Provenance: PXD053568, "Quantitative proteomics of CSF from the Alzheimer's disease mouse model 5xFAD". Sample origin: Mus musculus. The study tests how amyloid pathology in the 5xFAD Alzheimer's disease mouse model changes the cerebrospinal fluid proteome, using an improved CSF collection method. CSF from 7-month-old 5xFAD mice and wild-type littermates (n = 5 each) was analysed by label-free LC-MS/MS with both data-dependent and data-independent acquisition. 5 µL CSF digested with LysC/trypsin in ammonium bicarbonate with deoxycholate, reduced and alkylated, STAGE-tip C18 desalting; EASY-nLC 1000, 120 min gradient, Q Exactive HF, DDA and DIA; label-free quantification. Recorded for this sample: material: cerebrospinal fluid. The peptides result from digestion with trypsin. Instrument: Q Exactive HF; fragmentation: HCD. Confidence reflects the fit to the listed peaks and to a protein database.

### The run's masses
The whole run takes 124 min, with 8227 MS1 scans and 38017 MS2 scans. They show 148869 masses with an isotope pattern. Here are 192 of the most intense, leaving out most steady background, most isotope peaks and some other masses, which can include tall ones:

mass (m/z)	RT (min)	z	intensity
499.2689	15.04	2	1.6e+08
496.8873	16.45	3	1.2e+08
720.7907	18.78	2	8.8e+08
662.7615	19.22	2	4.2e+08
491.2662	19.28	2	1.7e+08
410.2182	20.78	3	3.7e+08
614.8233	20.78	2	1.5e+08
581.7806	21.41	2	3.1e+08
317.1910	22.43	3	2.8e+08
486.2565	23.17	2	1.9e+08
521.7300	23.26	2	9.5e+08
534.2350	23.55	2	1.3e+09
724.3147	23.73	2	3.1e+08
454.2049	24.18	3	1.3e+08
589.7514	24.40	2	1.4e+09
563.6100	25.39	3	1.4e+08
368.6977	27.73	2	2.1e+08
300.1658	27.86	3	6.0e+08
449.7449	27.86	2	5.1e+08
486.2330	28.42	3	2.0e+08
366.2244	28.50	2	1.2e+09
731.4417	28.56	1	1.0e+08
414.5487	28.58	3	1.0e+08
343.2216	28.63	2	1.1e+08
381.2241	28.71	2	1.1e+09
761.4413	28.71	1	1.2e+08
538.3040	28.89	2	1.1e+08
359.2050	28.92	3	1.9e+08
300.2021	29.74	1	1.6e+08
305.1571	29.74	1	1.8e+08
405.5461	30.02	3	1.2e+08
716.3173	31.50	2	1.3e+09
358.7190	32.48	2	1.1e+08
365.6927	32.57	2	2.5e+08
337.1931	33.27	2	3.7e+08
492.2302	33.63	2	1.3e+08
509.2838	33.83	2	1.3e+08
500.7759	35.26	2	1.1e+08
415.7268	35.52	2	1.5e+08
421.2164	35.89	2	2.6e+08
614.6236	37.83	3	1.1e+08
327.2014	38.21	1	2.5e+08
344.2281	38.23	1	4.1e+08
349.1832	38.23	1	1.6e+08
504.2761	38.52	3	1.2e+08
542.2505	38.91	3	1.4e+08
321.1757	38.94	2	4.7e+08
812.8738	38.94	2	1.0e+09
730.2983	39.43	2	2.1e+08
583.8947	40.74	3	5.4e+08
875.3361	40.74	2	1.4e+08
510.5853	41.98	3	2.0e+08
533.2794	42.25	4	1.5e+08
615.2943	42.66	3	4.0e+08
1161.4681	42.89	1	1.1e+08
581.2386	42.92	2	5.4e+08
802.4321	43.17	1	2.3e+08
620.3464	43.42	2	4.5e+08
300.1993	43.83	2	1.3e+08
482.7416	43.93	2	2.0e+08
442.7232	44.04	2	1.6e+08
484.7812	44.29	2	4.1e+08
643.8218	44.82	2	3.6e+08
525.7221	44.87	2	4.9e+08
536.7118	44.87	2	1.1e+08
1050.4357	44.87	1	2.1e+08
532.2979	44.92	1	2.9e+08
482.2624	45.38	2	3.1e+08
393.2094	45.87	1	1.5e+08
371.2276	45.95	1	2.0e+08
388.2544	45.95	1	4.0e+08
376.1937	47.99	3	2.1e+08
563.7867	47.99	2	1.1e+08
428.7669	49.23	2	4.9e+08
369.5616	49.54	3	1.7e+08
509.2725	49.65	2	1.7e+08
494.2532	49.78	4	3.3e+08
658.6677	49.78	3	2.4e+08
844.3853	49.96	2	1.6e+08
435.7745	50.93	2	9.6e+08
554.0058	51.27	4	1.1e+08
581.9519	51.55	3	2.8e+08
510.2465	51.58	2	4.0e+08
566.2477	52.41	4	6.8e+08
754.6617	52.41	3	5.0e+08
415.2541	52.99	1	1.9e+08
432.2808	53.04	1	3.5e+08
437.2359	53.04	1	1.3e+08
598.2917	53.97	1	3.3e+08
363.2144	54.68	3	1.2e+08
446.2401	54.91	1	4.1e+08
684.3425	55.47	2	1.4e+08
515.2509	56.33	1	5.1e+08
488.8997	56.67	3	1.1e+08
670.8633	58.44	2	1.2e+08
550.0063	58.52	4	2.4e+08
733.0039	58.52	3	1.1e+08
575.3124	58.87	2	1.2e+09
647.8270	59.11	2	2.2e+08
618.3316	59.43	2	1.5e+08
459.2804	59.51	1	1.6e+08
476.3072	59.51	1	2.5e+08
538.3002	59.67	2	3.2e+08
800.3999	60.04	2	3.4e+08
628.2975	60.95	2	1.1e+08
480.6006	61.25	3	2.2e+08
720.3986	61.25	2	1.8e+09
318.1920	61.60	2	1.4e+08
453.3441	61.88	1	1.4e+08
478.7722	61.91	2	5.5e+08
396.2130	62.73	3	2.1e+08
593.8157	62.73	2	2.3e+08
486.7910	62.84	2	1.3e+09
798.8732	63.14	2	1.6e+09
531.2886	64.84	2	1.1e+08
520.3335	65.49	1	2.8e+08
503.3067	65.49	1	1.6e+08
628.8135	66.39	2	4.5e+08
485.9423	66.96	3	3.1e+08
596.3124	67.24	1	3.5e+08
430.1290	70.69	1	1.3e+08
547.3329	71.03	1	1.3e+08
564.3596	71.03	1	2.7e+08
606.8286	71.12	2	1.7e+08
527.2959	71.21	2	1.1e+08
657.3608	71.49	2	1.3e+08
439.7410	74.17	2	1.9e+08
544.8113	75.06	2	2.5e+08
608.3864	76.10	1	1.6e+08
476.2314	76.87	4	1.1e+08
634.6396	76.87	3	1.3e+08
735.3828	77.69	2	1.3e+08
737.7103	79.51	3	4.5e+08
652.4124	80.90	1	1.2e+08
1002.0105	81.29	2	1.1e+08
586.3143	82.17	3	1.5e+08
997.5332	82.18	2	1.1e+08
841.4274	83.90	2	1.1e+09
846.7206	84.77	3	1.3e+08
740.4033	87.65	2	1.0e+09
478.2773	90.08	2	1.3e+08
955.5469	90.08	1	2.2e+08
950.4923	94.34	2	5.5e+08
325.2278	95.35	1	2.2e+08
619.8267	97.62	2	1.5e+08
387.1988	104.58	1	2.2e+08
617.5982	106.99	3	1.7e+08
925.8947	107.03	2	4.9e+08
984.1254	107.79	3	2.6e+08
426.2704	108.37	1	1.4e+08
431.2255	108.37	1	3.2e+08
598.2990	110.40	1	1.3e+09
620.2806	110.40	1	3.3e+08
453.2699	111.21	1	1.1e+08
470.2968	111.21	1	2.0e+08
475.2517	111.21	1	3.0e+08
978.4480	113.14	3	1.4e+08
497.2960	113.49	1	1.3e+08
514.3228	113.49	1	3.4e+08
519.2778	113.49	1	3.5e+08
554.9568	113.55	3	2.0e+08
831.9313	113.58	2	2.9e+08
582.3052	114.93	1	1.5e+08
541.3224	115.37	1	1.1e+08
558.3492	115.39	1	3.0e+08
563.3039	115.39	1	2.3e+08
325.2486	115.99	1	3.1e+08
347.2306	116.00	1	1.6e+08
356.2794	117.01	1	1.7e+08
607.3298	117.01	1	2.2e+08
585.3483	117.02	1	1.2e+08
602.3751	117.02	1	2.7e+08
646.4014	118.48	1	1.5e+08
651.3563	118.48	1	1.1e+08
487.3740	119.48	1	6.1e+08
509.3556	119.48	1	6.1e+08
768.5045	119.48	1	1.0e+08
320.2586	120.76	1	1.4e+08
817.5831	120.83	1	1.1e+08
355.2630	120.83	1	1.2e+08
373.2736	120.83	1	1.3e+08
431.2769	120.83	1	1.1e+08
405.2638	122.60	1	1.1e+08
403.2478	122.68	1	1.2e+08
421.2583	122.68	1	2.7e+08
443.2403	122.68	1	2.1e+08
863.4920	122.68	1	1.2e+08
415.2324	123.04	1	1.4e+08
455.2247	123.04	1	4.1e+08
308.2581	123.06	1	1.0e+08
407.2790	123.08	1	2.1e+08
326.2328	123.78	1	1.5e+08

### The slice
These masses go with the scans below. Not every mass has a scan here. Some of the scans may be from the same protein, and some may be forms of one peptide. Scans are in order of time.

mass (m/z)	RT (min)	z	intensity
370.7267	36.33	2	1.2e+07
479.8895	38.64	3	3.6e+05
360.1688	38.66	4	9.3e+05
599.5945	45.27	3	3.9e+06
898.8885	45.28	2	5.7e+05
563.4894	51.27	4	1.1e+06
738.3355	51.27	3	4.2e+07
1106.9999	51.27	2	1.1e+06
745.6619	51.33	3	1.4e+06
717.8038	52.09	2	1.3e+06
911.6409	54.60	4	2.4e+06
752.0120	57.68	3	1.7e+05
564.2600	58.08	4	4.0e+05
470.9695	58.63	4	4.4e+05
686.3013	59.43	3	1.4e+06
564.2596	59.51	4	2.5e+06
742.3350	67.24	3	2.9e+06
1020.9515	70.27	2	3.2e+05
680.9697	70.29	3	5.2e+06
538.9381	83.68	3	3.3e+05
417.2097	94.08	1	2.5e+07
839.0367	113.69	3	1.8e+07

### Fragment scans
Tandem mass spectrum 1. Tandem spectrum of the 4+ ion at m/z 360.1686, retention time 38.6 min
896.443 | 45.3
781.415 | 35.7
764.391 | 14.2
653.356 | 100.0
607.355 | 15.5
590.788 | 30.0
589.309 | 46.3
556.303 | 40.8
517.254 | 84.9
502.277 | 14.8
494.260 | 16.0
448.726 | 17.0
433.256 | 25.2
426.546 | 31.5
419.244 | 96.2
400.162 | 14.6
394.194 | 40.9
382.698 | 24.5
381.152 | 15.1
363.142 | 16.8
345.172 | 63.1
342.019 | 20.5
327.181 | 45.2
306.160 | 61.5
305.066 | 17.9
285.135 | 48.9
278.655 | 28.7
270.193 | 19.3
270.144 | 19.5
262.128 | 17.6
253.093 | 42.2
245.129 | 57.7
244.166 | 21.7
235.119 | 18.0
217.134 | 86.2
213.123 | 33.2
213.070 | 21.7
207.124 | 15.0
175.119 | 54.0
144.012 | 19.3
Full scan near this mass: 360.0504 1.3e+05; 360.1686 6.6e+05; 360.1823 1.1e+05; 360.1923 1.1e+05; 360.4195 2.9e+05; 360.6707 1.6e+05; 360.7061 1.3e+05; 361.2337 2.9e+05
Interpretation: C[Carbamidomethyl]PFHDQPHLMR
Conf.: very high, 99%
Source protein: Cystatin-C (Cst3, P21460)
Peak assignments: y1 = 175.119, y2 = 306.160, y3 = 419.244, y4 = 556.303, y4++ = 278.655, y5 = 653.356, y5++ = 327.181, y6 = 781.415, y7 = 896.443, y7++ = 448.726, y8++ = 517.254, y8+++ = 345.172, y9++ = 590.788, y9+++ = 394.194, y10+++ = 426.546, y4-NH3++ = 270.144, y6-NH3 = 764.391, y6-NH3++ = 382.698, internal PH-CO = 207.124, internal PF-CO = 217.134, internal PH = 235.119, internal PF = 245.129, internal HD = 253.093, internal FH = 285.135, internal HDQ = 381.152, internal FHD = 400.162

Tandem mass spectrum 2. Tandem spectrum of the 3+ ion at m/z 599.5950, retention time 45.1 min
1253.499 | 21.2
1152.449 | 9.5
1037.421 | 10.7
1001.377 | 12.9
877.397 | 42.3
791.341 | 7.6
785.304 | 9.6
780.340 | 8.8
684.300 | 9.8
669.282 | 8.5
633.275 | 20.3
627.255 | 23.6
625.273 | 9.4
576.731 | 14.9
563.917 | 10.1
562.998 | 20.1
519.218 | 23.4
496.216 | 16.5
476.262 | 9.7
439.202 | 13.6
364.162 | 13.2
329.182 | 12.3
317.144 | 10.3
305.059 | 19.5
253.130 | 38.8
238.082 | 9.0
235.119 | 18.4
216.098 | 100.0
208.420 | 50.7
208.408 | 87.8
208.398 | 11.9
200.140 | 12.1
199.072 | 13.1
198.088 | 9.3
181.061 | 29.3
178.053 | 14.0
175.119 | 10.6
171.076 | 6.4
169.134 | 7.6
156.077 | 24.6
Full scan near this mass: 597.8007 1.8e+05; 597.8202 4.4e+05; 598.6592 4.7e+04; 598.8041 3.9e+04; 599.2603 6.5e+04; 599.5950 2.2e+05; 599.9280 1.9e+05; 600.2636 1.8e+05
Interpretation: SQTNLTDC[Carbamidomethyl]PFHDQPH
Conf.: very high, 99%
Source protein: Cystatin-C (Cst3, P21460)
Peak assignments: y1 = 156.077, y2 = 253.130, y4 = 496.216, y5 = 633.275, y6 = 780.340, y7 = 877.397, y7++ = 439.202, y8 = 1037.421, y8++ = 519.218, y9 = 1152.449, y9++ = 576.731, y10 = 1253.499, y10++ = 627.255, y13++ = 791.341, b2 = 216.098, b3 = 317.144, y2-H2O = 235.119, y3-NH3 = 364.162, b2-H2O = 198.088, b2-NH3 = 199.072, internal TNL = 329.182, internal PFHDQ = 625.273

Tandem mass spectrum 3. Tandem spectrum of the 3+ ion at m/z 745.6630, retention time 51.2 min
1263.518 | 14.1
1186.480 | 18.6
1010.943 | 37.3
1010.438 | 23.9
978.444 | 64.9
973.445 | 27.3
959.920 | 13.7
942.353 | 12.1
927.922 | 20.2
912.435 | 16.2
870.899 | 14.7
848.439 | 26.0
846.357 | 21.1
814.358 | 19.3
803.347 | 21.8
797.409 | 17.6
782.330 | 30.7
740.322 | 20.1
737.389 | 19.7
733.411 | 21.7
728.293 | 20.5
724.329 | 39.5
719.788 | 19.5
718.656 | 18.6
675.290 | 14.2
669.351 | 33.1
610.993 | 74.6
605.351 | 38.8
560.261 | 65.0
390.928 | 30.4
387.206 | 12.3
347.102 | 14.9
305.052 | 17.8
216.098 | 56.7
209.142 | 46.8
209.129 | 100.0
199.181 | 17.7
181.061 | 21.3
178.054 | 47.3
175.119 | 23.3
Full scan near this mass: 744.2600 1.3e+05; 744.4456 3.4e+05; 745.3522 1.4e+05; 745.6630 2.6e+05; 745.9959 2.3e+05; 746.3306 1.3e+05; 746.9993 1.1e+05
Compared with scan 2, the neutral mass is about 438.20 Da heavier. Recurring here: scan 2's b2. Moved by the same mass, divided by the ion's charge: scan 2's y10++ to 846.357 (y13++ here), y13++ to 1010.438 (y16++ here).
Interpretation: SQTNLTDC[Carbamidomethyl]PFHDQPHLM[Oxidation]R plus a sodium ion in place of a proton (+21.982 Da), site not determined
Conf.: moderate, 80%
Source protein: Cystatin-C (Cst3, P21460), if the peptide is right
Peak assignments: y1 = 175.119, y5 = 669.351, y6 = 797.409, y7 = 912.435, y13++ = 846.357, y15++ = 959.920, y16++ = 1010.438, b2 = 216.098, b7 = 782.330, b8 = 942.353, b10 = 1186.480, b12++ = 719.788, y5-CH4SO = 605.351, y6-CH4SO = 733.411, y7-CH4SO = 848.439, y13-CH4SO++ = 814.358, y15-CH4SO++ = 927.922, y16-CH4SO++ = 978.444, parent-CH4SO+++ = 724.329, y16++ iso1 = 1010.943

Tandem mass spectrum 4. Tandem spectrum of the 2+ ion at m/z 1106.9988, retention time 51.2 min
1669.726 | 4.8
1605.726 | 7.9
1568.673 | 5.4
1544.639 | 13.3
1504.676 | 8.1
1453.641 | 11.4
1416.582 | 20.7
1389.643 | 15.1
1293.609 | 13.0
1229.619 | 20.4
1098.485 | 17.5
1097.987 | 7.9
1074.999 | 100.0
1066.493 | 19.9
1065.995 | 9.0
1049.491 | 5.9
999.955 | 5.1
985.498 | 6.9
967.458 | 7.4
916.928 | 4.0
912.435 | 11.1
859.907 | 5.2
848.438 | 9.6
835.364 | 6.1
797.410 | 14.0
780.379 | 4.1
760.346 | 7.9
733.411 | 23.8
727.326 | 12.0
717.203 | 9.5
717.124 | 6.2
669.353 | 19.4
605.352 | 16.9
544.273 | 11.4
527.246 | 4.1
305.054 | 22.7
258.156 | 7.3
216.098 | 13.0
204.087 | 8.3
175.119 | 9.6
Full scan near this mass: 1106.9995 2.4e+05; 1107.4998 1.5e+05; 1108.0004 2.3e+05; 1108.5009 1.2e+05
Relative to scan 2, the neutral mass is about 416.22 Da heavier. Recurring here: that scan's b2. Shifted by that mass: that scan's y2 to 669.353 (y5 here), y4 to 912.435 (y7 here), y5 to 1049.491 (y8 here), y7 to 1293.609 (y10 here), y8 to 1453.641 (y11 here).
Interpretation: SQTNLTDC[Carbamidomethyl]PFHDQPHLM[Oxidation]R
Conf.: very high, 99%
Source protein: Cystatin-C (Cst3, P21460)
Peak assignments: y1 = 175.119, y5 = 669.353, y6 = 797.410, y7 = 912.435, y8 = 1049.491, y10 = 1293.609, y11 = 1453.641, y11++ = 727.326, y12 = 1568.673, y13 = 1669.726, y13++ = 835.364, b2 = 216.098, b5 = 544.273, b7 = 760.346, b12 = 1416.582, b13 = 1544.639, y2-CH4SO = 258.156, y5-CH4SO = 605.352, y6-CH4SO = 733.411, y6-NH3 = 780.379, y7-CH4SO = 848.438, y8-CH4SO = 985.498, y10-CH4SO = 1229.619, y11-CH4SO = 1389.643, y12-CH4SO = 1504.676, y13-CH4SO = 1605.726, b5-NH3 = 527.246, parent-CH4SO++ = 1074.999, parent-H2O++ = 1097.987, parent-NH3++ = 1098.485

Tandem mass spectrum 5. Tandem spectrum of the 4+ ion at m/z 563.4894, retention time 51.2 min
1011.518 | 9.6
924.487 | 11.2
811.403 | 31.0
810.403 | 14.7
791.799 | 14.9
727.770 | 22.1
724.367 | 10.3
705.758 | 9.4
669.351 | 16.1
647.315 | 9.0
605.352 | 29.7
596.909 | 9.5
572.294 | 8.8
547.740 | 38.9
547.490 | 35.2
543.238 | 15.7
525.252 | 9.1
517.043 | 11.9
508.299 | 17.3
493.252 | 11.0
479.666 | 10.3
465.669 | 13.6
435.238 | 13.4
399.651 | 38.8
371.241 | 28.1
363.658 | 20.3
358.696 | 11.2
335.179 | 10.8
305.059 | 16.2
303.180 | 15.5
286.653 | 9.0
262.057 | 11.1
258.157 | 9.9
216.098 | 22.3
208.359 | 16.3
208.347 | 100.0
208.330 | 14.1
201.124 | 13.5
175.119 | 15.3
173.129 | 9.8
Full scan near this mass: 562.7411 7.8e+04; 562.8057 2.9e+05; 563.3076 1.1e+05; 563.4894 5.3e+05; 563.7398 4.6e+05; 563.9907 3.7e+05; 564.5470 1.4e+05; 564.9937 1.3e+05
Interpretation: SQTNLTDC[Carbamidomethyl]PFHDQPHLM[Oxidation]R plus a calcium ion in place of two protons (+37.947 Da), site not determined
Conf.: low, 40%
Source protein: Cystatin-C (Cst3, P21460), if the peptide is right
Peak assignments: y1 = 175.119, y3 = 435.238, y4 = 572.294, y4++ = 286.653, y5 = 669.351, y5++ = 335.179, y8++ = 525.252, y10++ = 647.315, b2 = 216.098, b12++ = 727.770, b13++ = 791.799, y2-CH4SO = 258.157, y3-CH4SO = 371.241, y4-CH4SO = 508.299, y5-CH4SO = 605.352, y5-CH4SO++ = 303.180, y8-CH4SO++ = 493.252, parent-CH4SO++++ = 547.490, parent-CH4SO++++ iso1 = 547.740

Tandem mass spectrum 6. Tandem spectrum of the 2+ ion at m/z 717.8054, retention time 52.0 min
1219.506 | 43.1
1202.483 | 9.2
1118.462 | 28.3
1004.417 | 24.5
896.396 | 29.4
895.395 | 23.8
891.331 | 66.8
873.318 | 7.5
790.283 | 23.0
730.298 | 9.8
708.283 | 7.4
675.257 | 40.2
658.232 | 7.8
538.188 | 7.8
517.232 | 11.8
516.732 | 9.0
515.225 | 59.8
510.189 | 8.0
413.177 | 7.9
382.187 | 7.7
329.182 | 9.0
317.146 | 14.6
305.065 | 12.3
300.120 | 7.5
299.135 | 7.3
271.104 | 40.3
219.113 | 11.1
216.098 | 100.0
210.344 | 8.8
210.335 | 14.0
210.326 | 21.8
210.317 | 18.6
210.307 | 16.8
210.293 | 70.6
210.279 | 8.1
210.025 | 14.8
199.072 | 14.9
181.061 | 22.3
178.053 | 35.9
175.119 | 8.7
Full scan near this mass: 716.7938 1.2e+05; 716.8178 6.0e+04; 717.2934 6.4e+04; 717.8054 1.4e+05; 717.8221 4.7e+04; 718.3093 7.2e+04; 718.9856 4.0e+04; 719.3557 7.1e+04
Against scan 2, the neutral mass is about 362.17 Da lighter. The peaks in common include that scan's b2 and b3. Shifted by that mass: that scan's y5 to 271.104 (y2 here), y7 to 515.225 (y4 here), y8 to 675.257 (y5 here), y9 to 790.283 (y6 here), y10 to 891.331 (y7 here).
Interpretation: SQTNLTDC[Carbamidomethyl]PFHD
Conf.: very high, 99%
Source protein: Cystatin-C (Cst3, P21460)
Peak assignments: y2 = 271.104, y4 = 515.225, y5 = 675.257, y6 = 790.283, y7 = 891.331, y8 = 1004.417, y9 = 1118.462, y10 = 1219.506, b2 = 216.098, b3 = 317.146, y7-H2O = 873.318, y10-NH3 = 1202.483, b2-NH3 = 199.072, b3-H2O = 299.135, b3-NH3 = 300.120, b4-H2O = 413.177, internal TNL = 329.182, internal PFH = 382.187

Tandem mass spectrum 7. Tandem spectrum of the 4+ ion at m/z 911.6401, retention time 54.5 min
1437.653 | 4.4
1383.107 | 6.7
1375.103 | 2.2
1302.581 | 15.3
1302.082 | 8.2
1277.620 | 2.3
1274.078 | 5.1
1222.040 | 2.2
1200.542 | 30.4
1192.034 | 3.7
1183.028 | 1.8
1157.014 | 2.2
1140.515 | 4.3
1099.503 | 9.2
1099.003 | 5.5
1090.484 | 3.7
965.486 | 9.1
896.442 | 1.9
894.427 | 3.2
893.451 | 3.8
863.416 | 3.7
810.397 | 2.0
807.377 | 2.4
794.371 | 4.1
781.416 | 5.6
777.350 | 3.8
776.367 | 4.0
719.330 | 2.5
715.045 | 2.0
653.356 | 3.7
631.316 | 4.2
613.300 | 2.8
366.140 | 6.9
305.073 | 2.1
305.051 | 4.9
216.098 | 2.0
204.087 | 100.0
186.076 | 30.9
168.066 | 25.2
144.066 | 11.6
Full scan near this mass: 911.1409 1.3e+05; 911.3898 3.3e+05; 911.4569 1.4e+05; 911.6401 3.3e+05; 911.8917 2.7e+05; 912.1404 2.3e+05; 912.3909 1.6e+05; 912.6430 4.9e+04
Interpretation: SQTNLTDC[Carbamidomethyl]PFHDQPHLMR carrying about 1445 Da of N-glycan of unsettled composition, taking the precursor as the M+2 isotope peak
Conf.: high, 90%
Source protein: Cystatin-C (Cst3, P21460)
Peak assignments: y5 = 653.356, y6 = 781.416, y7 = 896.442, y10 = 1277.620, y11 = 1437.653, y11++ = 719.330, b2 = 216.098, oxonium HexNAc fragment = 144.066, oxonium HexNAc-2H2O = 168.066, oxonium HexNAc-H2O = 186.076, oxonium HexNAc = 204.087, oxonium HexHexNAc = 366.140, Y0++ = 1099.003, Y1++ = 1200.542, Y2++ = 1302.082, Y2+Fuc++ = 1375.103, Y3++ = 1383.107, Y0++ iso1 = 1099.503, Y2++ iso1 = 1302.581

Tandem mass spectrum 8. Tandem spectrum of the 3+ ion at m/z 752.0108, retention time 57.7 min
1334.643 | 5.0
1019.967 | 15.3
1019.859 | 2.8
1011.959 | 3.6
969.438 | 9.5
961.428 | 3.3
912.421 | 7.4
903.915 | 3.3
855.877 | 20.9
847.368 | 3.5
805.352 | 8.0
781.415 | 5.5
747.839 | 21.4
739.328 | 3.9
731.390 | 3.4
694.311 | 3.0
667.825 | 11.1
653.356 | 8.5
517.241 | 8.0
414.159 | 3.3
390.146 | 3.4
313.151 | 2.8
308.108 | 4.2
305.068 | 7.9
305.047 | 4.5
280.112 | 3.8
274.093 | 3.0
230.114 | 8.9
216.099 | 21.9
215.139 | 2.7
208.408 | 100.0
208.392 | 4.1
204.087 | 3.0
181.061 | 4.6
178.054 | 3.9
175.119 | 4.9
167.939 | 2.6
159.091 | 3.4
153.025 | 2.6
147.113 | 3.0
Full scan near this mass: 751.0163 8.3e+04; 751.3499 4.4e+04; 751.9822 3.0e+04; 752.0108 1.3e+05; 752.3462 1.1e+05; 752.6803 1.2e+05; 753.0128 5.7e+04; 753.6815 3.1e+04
Compared with scan 4, this peptide measures about 41.03 Da heavier. Recurring here: scan 4's b2 and y1. Shifted by that mass, divided by the ion's charge: scan 4's y10 to 1334.643, y11++ to 747.839, y13++ to 855.877.
Interpretation: SQTNLTDC[Carbamidomethyl]PFH[Carbamidomethyl]DQPHLMR
Conf.: low, 60%
Other possibilities: SQTNLTDC[Carbamidomethyl]PFHD[Carbamidomethyl]QPHLMR, very low, 10%
Localization is not certain.
Source protein: Cystatin-C (Cst3, P21460), if the peptide is right
Peak assignments under the best match: y1 = 175.119, y5 = 653.356, y6 = 781.415, y10 = 1334.643, y10++ = 667.825, y11++ = 747.839, y12++ = 805.352, y13++ = 855.877, y14++ = 912.421, y15++ = 969.438, y16++ = 1019.967, b2 = 216.099, y11-NH3++ = 739.328, y13-NH3++ = 847.368, y14-NH3++ = 903.915, b4-NH3 = 414.159, internal LT = 215.139, internal QT = 230.114

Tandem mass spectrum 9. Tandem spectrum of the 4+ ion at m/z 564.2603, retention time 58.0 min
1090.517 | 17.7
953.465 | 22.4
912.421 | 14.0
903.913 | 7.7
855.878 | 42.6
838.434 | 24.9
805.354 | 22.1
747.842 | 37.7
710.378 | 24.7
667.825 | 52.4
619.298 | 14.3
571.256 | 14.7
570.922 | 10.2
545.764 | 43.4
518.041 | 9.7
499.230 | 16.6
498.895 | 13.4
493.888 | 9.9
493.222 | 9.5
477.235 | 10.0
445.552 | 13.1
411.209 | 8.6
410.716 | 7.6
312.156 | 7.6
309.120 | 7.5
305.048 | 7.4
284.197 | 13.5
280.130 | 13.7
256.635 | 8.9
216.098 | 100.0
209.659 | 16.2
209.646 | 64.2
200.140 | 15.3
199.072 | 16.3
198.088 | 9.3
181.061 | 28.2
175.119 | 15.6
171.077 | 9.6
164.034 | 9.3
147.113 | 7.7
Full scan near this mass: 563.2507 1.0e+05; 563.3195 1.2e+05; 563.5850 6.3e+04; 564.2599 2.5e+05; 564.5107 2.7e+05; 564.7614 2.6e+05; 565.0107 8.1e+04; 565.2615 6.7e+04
Relative to scan 4, the neutral mass is about 41.03 Da heavier. Recurring here: scan 4's b2 and y1. Moved by the same mass, divided by the ion's charge: scan 4's y5 to 710.378, y6 to 838.434, y7 to 953.465, y8 to 1090.517, y11++ to 747.842.
Interpretation: SQTNLTDC[Carbamidomethyl]PFHDQPH[Carbamidomethyl]LMR
Conf.: low, 50%
Other possibilities: SQTNLTDC[Carbamidomethyl]PFHDQPHLM[Carbamidomethyl]R, very low, 20%
Localization is not certain.
Source protein: Cystatin-C (Cst3, P21460), if the peptide is right
Peak assignments under the best match: y1 = 175.119, y5 = 710.378, y6 = 838.434, y7 = 953.465, y7++ = 477.235, y8 = 1090.517, y8++ = 545.764, y9++ = 619.298, y10++ = 667.825, y10+++ = 445.552, y11++ = 747.842, y11+++ = 498.895, y12++ = 805.354, y13++ = 855.878, y13+++ = 570.922, y14++ = 912.421, b2 = 216.098, y6-NH3++ = 411.209, y14-NH3++ = 903.913, b2-H2O = 198.088, b2-NH3 = 199.072, y11+++ iso1 = 499.230, y13+++ iso1 = 571.256

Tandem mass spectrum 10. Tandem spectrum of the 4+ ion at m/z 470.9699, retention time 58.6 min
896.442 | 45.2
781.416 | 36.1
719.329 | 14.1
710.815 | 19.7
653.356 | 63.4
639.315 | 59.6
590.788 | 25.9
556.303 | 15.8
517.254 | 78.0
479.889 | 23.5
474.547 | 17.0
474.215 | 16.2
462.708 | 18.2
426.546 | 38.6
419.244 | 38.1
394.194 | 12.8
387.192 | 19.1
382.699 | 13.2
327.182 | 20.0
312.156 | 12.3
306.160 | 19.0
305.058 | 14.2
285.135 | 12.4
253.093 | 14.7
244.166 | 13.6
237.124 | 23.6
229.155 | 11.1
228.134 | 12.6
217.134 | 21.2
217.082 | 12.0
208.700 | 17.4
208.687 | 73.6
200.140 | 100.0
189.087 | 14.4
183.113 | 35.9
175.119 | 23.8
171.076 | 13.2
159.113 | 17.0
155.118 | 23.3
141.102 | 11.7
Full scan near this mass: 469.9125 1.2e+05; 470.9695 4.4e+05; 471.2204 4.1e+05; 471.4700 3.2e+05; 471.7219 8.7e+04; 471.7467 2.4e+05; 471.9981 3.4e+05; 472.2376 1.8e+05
Relative to scan 1, this peptide measures about 443.21 Da heavier. Shared peaks include scan 1's y5, y5++, y6, y7, y8++, y9++, y9+++ and y10+++.
Interpretation: NLTDC[Carbamidomethyl]PFHDQPHLMR
Conf.: very high, 99%
Source protein: Cystatin-C (Cst3, P21460)
Peak assignments: y1 = 175.119, y2 = 306.160, y3 = 419.244, y4 = 556.303, y5 = 653.356, y5++ = 327.182, y6 = 781.416, y7 = 896.442, y8++ = 517.254, y9++ = 590.788, y9+++ = 394.194, y10++ = 639.315, y10+++ = 426.546, y11++ = 719.329, y11+++ = 479.889, b2 = 228.134, y6-NH3++ = 382.699, y11-NH3++ = 710.815, b3-NH3 = 312.156, a2 = 200.140, internal TD-CO = 189.087, internal TD = 217.082, internal HD = 253.093, internal FH = 285.135

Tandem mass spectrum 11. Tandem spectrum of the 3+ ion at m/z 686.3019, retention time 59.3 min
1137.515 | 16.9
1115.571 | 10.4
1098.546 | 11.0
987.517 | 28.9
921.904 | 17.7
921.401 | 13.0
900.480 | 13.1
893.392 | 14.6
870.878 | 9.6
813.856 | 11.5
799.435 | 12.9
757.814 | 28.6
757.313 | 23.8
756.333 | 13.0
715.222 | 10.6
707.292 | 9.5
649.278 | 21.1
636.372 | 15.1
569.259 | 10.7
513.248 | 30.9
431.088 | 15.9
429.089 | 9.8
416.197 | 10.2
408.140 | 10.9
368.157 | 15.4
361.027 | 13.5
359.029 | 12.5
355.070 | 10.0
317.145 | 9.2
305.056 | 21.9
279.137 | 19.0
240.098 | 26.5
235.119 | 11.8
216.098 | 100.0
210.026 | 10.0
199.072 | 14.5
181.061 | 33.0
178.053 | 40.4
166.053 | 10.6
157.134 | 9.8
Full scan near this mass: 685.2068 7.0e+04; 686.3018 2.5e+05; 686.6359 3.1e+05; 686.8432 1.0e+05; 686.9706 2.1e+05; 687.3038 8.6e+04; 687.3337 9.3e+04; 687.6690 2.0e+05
Compared with scan 4, this peptide measures about 156.10 Da lighter. Shared peaks include scan 4's b2. Shifted by that mass, divided by the ion's charge: scan 4's y5 to 513.248 (y4 here), y7 to 756.333 (y6 here), y8 to 893.392 (y7 here), y10 to 1137.515 (y9 here), y11++ to 649.278 (y10++ here).
Interpretation: SQTNLTDC[Carbamidomethyl]PFHDQPHLM[Oxidation]
Conf.: very high, 99%
Source protein: Cystatin-C (Cst3, P21460)
Peak assignments: y1 = 166.053, y2 = 279.137, y3 = 416.197, y4 = 513.248, y6 = 756.333, y7 = 893.392, y9 = 1137.515, y9++ = 569.259, y10++ = 649.278, y12++ = 757.313, y13++ = 813.856, y14++ = 870.878, y15++ = 921.401, b2 = 216.098, b3 = 317.145, b2-NH3 = 199.072, internal PH = 235.119, y12++ iso1 = 757.814, y15++ iso1 = 921.904

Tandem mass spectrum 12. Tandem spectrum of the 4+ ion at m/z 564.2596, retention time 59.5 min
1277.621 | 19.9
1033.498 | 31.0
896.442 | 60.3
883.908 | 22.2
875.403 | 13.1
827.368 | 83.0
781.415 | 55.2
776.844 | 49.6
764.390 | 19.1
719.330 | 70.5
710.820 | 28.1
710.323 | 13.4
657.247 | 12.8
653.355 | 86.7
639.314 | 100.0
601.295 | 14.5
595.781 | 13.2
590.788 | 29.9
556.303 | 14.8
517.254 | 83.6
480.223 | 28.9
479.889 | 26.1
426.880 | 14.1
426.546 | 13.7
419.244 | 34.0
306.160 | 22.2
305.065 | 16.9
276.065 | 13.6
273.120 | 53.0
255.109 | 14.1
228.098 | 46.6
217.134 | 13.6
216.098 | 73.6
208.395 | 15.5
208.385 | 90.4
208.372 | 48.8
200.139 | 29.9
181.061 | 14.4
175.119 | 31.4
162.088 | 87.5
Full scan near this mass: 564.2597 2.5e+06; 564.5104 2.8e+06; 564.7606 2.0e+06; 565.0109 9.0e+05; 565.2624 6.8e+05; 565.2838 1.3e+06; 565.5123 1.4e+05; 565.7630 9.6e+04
Against scan 10, the neutral mass is about 373.16 Da heavier. Shared peaks include scan 10's y6, y7, y8++, y9++, y10++, y10+++, y11++ and y11+++. Moved by the same mass: that scan's b2 to 601.295 (b5 here).
Interpretation: [Carbamidomethyl]-SQTNLTDC[Carbamidomethyl]PFHDQPHLMR
Conf.: low, 55%
Source protein: Cystatin-C (Cst3, P21460), if the peptide is right
Peak assignments: y1 = 175.119, y2 = 306.160, y3 = 419.244, y4 = 556.303, y5 = 653.355, y6 = 781.415, y7 = 896.442, y8 = 1033.498, y8++ = 517.254, y9++ = 590.788, y10 = 1277.621, y10++ = 639.314, y10+++ = 426.546, y11++ = 719.330, y11+++ = 479.889, y12++ = 776.844, y13++ = 827.368, y14++ = 883.908, b2 = 273.120, b5 = 601.295, y6-NH3 = 764.390, y11-H2O++ = 710.323, y11-NH3++ = 710.820, y14-NH3++ = 875.403, b2-H2O = 255.109, internal TN = 216.098, internal DC[Carbamidomethyl] = 276.065, y10+++ iso1 = 426.880, y11+++ iso1 = 480.223

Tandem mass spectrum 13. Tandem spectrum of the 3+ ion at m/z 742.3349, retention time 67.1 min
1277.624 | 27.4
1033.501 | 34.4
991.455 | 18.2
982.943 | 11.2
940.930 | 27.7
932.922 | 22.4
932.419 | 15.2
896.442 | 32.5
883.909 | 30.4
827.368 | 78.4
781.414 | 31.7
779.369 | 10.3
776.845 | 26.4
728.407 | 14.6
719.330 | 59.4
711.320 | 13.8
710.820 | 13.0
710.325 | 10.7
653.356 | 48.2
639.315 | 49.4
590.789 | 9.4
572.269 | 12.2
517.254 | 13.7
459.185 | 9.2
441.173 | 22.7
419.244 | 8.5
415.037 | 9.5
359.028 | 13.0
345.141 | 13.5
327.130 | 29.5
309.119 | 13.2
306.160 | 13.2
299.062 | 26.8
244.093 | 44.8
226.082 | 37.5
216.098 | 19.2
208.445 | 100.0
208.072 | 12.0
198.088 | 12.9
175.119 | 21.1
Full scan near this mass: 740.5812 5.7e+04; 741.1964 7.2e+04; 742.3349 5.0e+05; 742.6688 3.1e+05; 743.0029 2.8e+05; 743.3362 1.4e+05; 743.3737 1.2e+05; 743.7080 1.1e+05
Against scan 10, the neutral mass is about 344.13 Da heavier. Shared peaks include scan 10's y3, y5, y6, y7, y8++, y9++, y10++ and y11++. Shifted by that mass: that scan's b2 to 572.269 (b5 here).
Interpretation: [Formyl]-SQTNLTDC[Carbamidomethyl]PFHDQPHLMR
Conf.: high, 90%
Source protein: Cystatin-C (Cst3, P21460)
Peak assignments: y1 = 175.119, y2 = 306.160, y3 = 419.244, y5 = 653.356, y6 = 781.414, y7 = 896.442, y8 = 1033.501, y8++ = 517.254, y9++ = 590.789, y10 = 1277.624, y10++ = 639.315, y11++ = 719.330, y12++ = 776.845, y13++ = 827.368, y14++ = 883.909, y15++ = 940.930, y16++ = 991.455, b2 = 244.093, b3 = 345.141, b4 = 459.185, b5 = 572.269, y11-H2O++ = 710.325, y11-NH3++ = 710.820, y15-NH3++ = 932.419, y16-NH3++ = 982.943, b2-H2O = 226.082, b3-H2O = 327.130, b4-H2O = 441.173, a2 = 216.098, y11-NH3++ iso1 = 711.320, y15-NH3++ iso1 = 932.922

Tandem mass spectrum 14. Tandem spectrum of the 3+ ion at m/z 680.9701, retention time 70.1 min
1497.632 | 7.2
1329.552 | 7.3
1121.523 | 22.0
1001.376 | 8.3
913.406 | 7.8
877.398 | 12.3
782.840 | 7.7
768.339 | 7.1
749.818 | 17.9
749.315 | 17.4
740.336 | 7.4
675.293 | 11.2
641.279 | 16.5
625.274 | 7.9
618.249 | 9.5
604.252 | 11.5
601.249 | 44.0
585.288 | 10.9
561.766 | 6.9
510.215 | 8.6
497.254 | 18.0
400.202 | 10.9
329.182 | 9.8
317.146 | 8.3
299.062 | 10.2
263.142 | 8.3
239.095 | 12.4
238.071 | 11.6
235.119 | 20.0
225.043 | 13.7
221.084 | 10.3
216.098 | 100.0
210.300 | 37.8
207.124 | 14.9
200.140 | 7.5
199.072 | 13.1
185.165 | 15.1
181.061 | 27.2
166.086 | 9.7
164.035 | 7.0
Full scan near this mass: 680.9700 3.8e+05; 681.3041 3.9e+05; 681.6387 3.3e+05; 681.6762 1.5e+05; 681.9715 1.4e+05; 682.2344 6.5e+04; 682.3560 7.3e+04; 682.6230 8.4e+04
Compared with scan 11, the neutral mass is about 16.00 Da lighter. Shared peaks include that scan's b2 and b3. Shifted by that mass: that scan's y2 to 263.142, y3 to 400.202, y4 to 497.254, y6 to 740.336, y7 to 877.398.
Interpretation: SQTNLTDC[Carbamidomethyl]PFHDQPHLM
Conf.: very high, 99%
Source protein: Cystatin-C (Cst3, P21460)
Peak assignments: y2 = 263.142, y3 = 400.202, y4 = 497.254, y6 = 740.336, y7 = 877.398, y9 = 1121.523, y10++ = 641.279, y12 = 1497.632, y12++ = 749.315, y15++ = 913.406, b2 = 216.098, b3 = 317.146, b2-NH3 = 199.072, parent-NH3+++ = 675.293, internal PH-CO = 207.124, internal PH = 235.119, internal TNL = 329.182, internal PFHDQ = 625.274, y12++ iso1 = 749.818

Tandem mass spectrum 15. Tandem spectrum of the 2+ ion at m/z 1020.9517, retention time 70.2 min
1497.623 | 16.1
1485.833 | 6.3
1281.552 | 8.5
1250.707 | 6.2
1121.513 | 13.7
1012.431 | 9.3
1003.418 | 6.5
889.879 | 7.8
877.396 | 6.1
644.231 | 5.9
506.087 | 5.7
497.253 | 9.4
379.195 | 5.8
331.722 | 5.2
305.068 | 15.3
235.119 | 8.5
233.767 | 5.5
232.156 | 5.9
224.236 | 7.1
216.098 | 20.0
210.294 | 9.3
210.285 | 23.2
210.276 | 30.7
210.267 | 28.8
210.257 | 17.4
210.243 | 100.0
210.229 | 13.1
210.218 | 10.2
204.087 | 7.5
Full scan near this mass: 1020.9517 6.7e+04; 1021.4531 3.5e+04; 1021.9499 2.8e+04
Same neutral mass as scan 14, in a different charge state and at about the same time. The peaks in common include that scan's b2, y4, y7, y9 and y12.
Interpretation: SQTNLTDC[Carbamidomethyl]PFHDQPHLM
Conf.: high, 90%
Source protein: Cystatin-C (Cst3, P21460)
Peak assignments: y4 = 497.253, y7 = 877.396, y9 = 1121.513, y10 = 1281.552, y12 = 1497.623, b2 = 216.098, b15++ = 889.879, parent-NH3++ = 1012.431

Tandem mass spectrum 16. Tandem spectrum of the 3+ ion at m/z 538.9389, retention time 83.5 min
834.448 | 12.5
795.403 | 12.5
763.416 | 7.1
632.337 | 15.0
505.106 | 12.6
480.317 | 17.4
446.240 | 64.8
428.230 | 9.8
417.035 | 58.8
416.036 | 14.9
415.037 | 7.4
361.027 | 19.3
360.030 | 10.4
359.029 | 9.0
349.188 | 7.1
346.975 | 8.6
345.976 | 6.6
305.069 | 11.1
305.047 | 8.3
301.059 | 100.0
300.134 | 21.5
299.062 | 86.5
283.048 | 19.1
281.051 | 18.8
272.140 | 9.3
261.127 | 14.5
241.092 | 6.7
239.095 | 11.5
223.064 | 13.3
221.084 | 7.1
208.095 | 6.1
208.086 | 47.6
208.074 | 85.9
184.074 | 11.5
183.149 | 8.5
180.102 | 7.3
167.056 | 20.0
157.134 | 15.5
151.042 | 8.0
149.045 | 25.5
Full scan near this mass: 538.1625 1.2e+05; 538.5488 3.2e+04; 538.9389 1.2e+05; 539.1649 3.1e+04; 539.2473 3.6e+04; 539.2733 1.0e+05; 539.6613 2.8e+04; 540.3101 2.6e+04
Interpretation: ALC[Carbamidomethyl]SFQIYSVPW[Oxidation]K
Conf.: very low, 35%
Source protein: Cystatin-C (Cst3, P21460), if the peptide is right
Peak assignments: y2 = 349.188, y3 = 446.240, y5 = 632.337, y6 = 795.403, y3-H2O = 428.230, a2 = 157.134

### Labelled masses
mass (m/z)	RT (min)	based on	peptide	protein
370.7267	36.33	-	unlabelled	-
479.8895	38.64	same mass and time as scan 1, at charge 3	C[Carbamidomethyl]PFHDQPHLMR	Cst3
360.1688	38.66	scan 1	C[Carbamidomethyl]PFHDQPHLMR	Cst3
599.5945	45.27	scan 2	SQTNLTDC[Carbamidomethyl]PFHDQPH	Cst3
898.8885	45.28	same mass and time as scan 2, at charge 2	SQTNLTDC[Carbamidomethyl]PFHDQPH	Cst3
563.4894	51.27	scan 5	SQTNLTDC[Carbamidomethyl]PFHDQPHLM[Oxidation]R + a calcium ion in place of two protons (+37.947 Da) (site open) (only a guess)	Cst3, if the peptide is right
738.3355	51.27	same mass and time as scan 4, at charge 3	SQTNLTDC[Carbamidomethyl]PFHDQPHLM[Oxidation]R	Cst3
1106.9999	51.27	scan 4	SQTNLTDC[Carbamidomethyl]PFHDQPHLM[Oxidation]R	Cst3
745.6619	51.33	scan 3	SQTNLTDC[Carbamidomethyl]PFHDQPHLM[Oxidation]R + a sodium ion in place of a proton (+21.982 Da) (site open) (uncertain)	Cst3, if the peptide is right
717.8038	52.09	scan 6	SQTNLTDC[Carbamidomethyl]PFHD	Cst3
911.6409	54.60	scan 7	SQTNLTDC[Carbamidomethyl]PFHDQPHLMR, glycosylated (about 1445 Da of glycan, composition uncertain), taking the precursor as the M+2 isotope peak	Cst3
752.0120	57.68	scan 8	SQTNLTDC[Carbamidomethyl]PFH[Carbamidomethyl]DQPHLMR (uncertain)	Cst3, if the peptide is right
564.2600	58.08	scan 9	SQTNLTDC[Carbamidomethyl]PFHDQPH[Carbamidomethyl]LMR (uncertain)	Cst3, if the peptide is right
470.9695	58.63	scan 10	NLTDC[Carbamidomethyl]PFHDQPHLMR	Cst3
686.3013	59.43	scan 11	SQTNLTDC[Carbamidomethyl]PFHDQPHLM[Oxidation]	Cst3
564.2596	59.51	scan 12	[Carbamidomethyl]-SQTNLTDC[Carbamidomethyl]PFHDQPHLMR (uncertain)	Cst3, if the peptide is right
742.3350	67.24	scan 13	[Formyl]-SQTNLTDC[Carbamidomethyl]PFHDQPHLMR	Cst3
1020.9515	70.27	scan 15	SQTNLTDC[Carbamidomethyl]PFHDQPHLM	Cst3
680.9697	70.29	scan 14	SQTNLTDC[Carbamidomethyl]PFHDQPHLM	Cst3
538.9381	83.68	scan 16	ALC[Carbamidomethyl]SFQIYSVPW[Oxidation]K (only a guess)	Cst3, if the peptide is right
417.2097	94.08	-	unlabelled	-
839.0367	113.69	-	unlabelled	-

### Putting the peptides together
- Scans 1, 2, 4, 6, 7, 10, 11, 13, 14 and 15: 6 peptides of Cystatin-C (Cst3, P21460). These scans cover residues 96-113 of its 140 residues. Scans 3, 5, 8, 9, 12 and 16 may belong here too.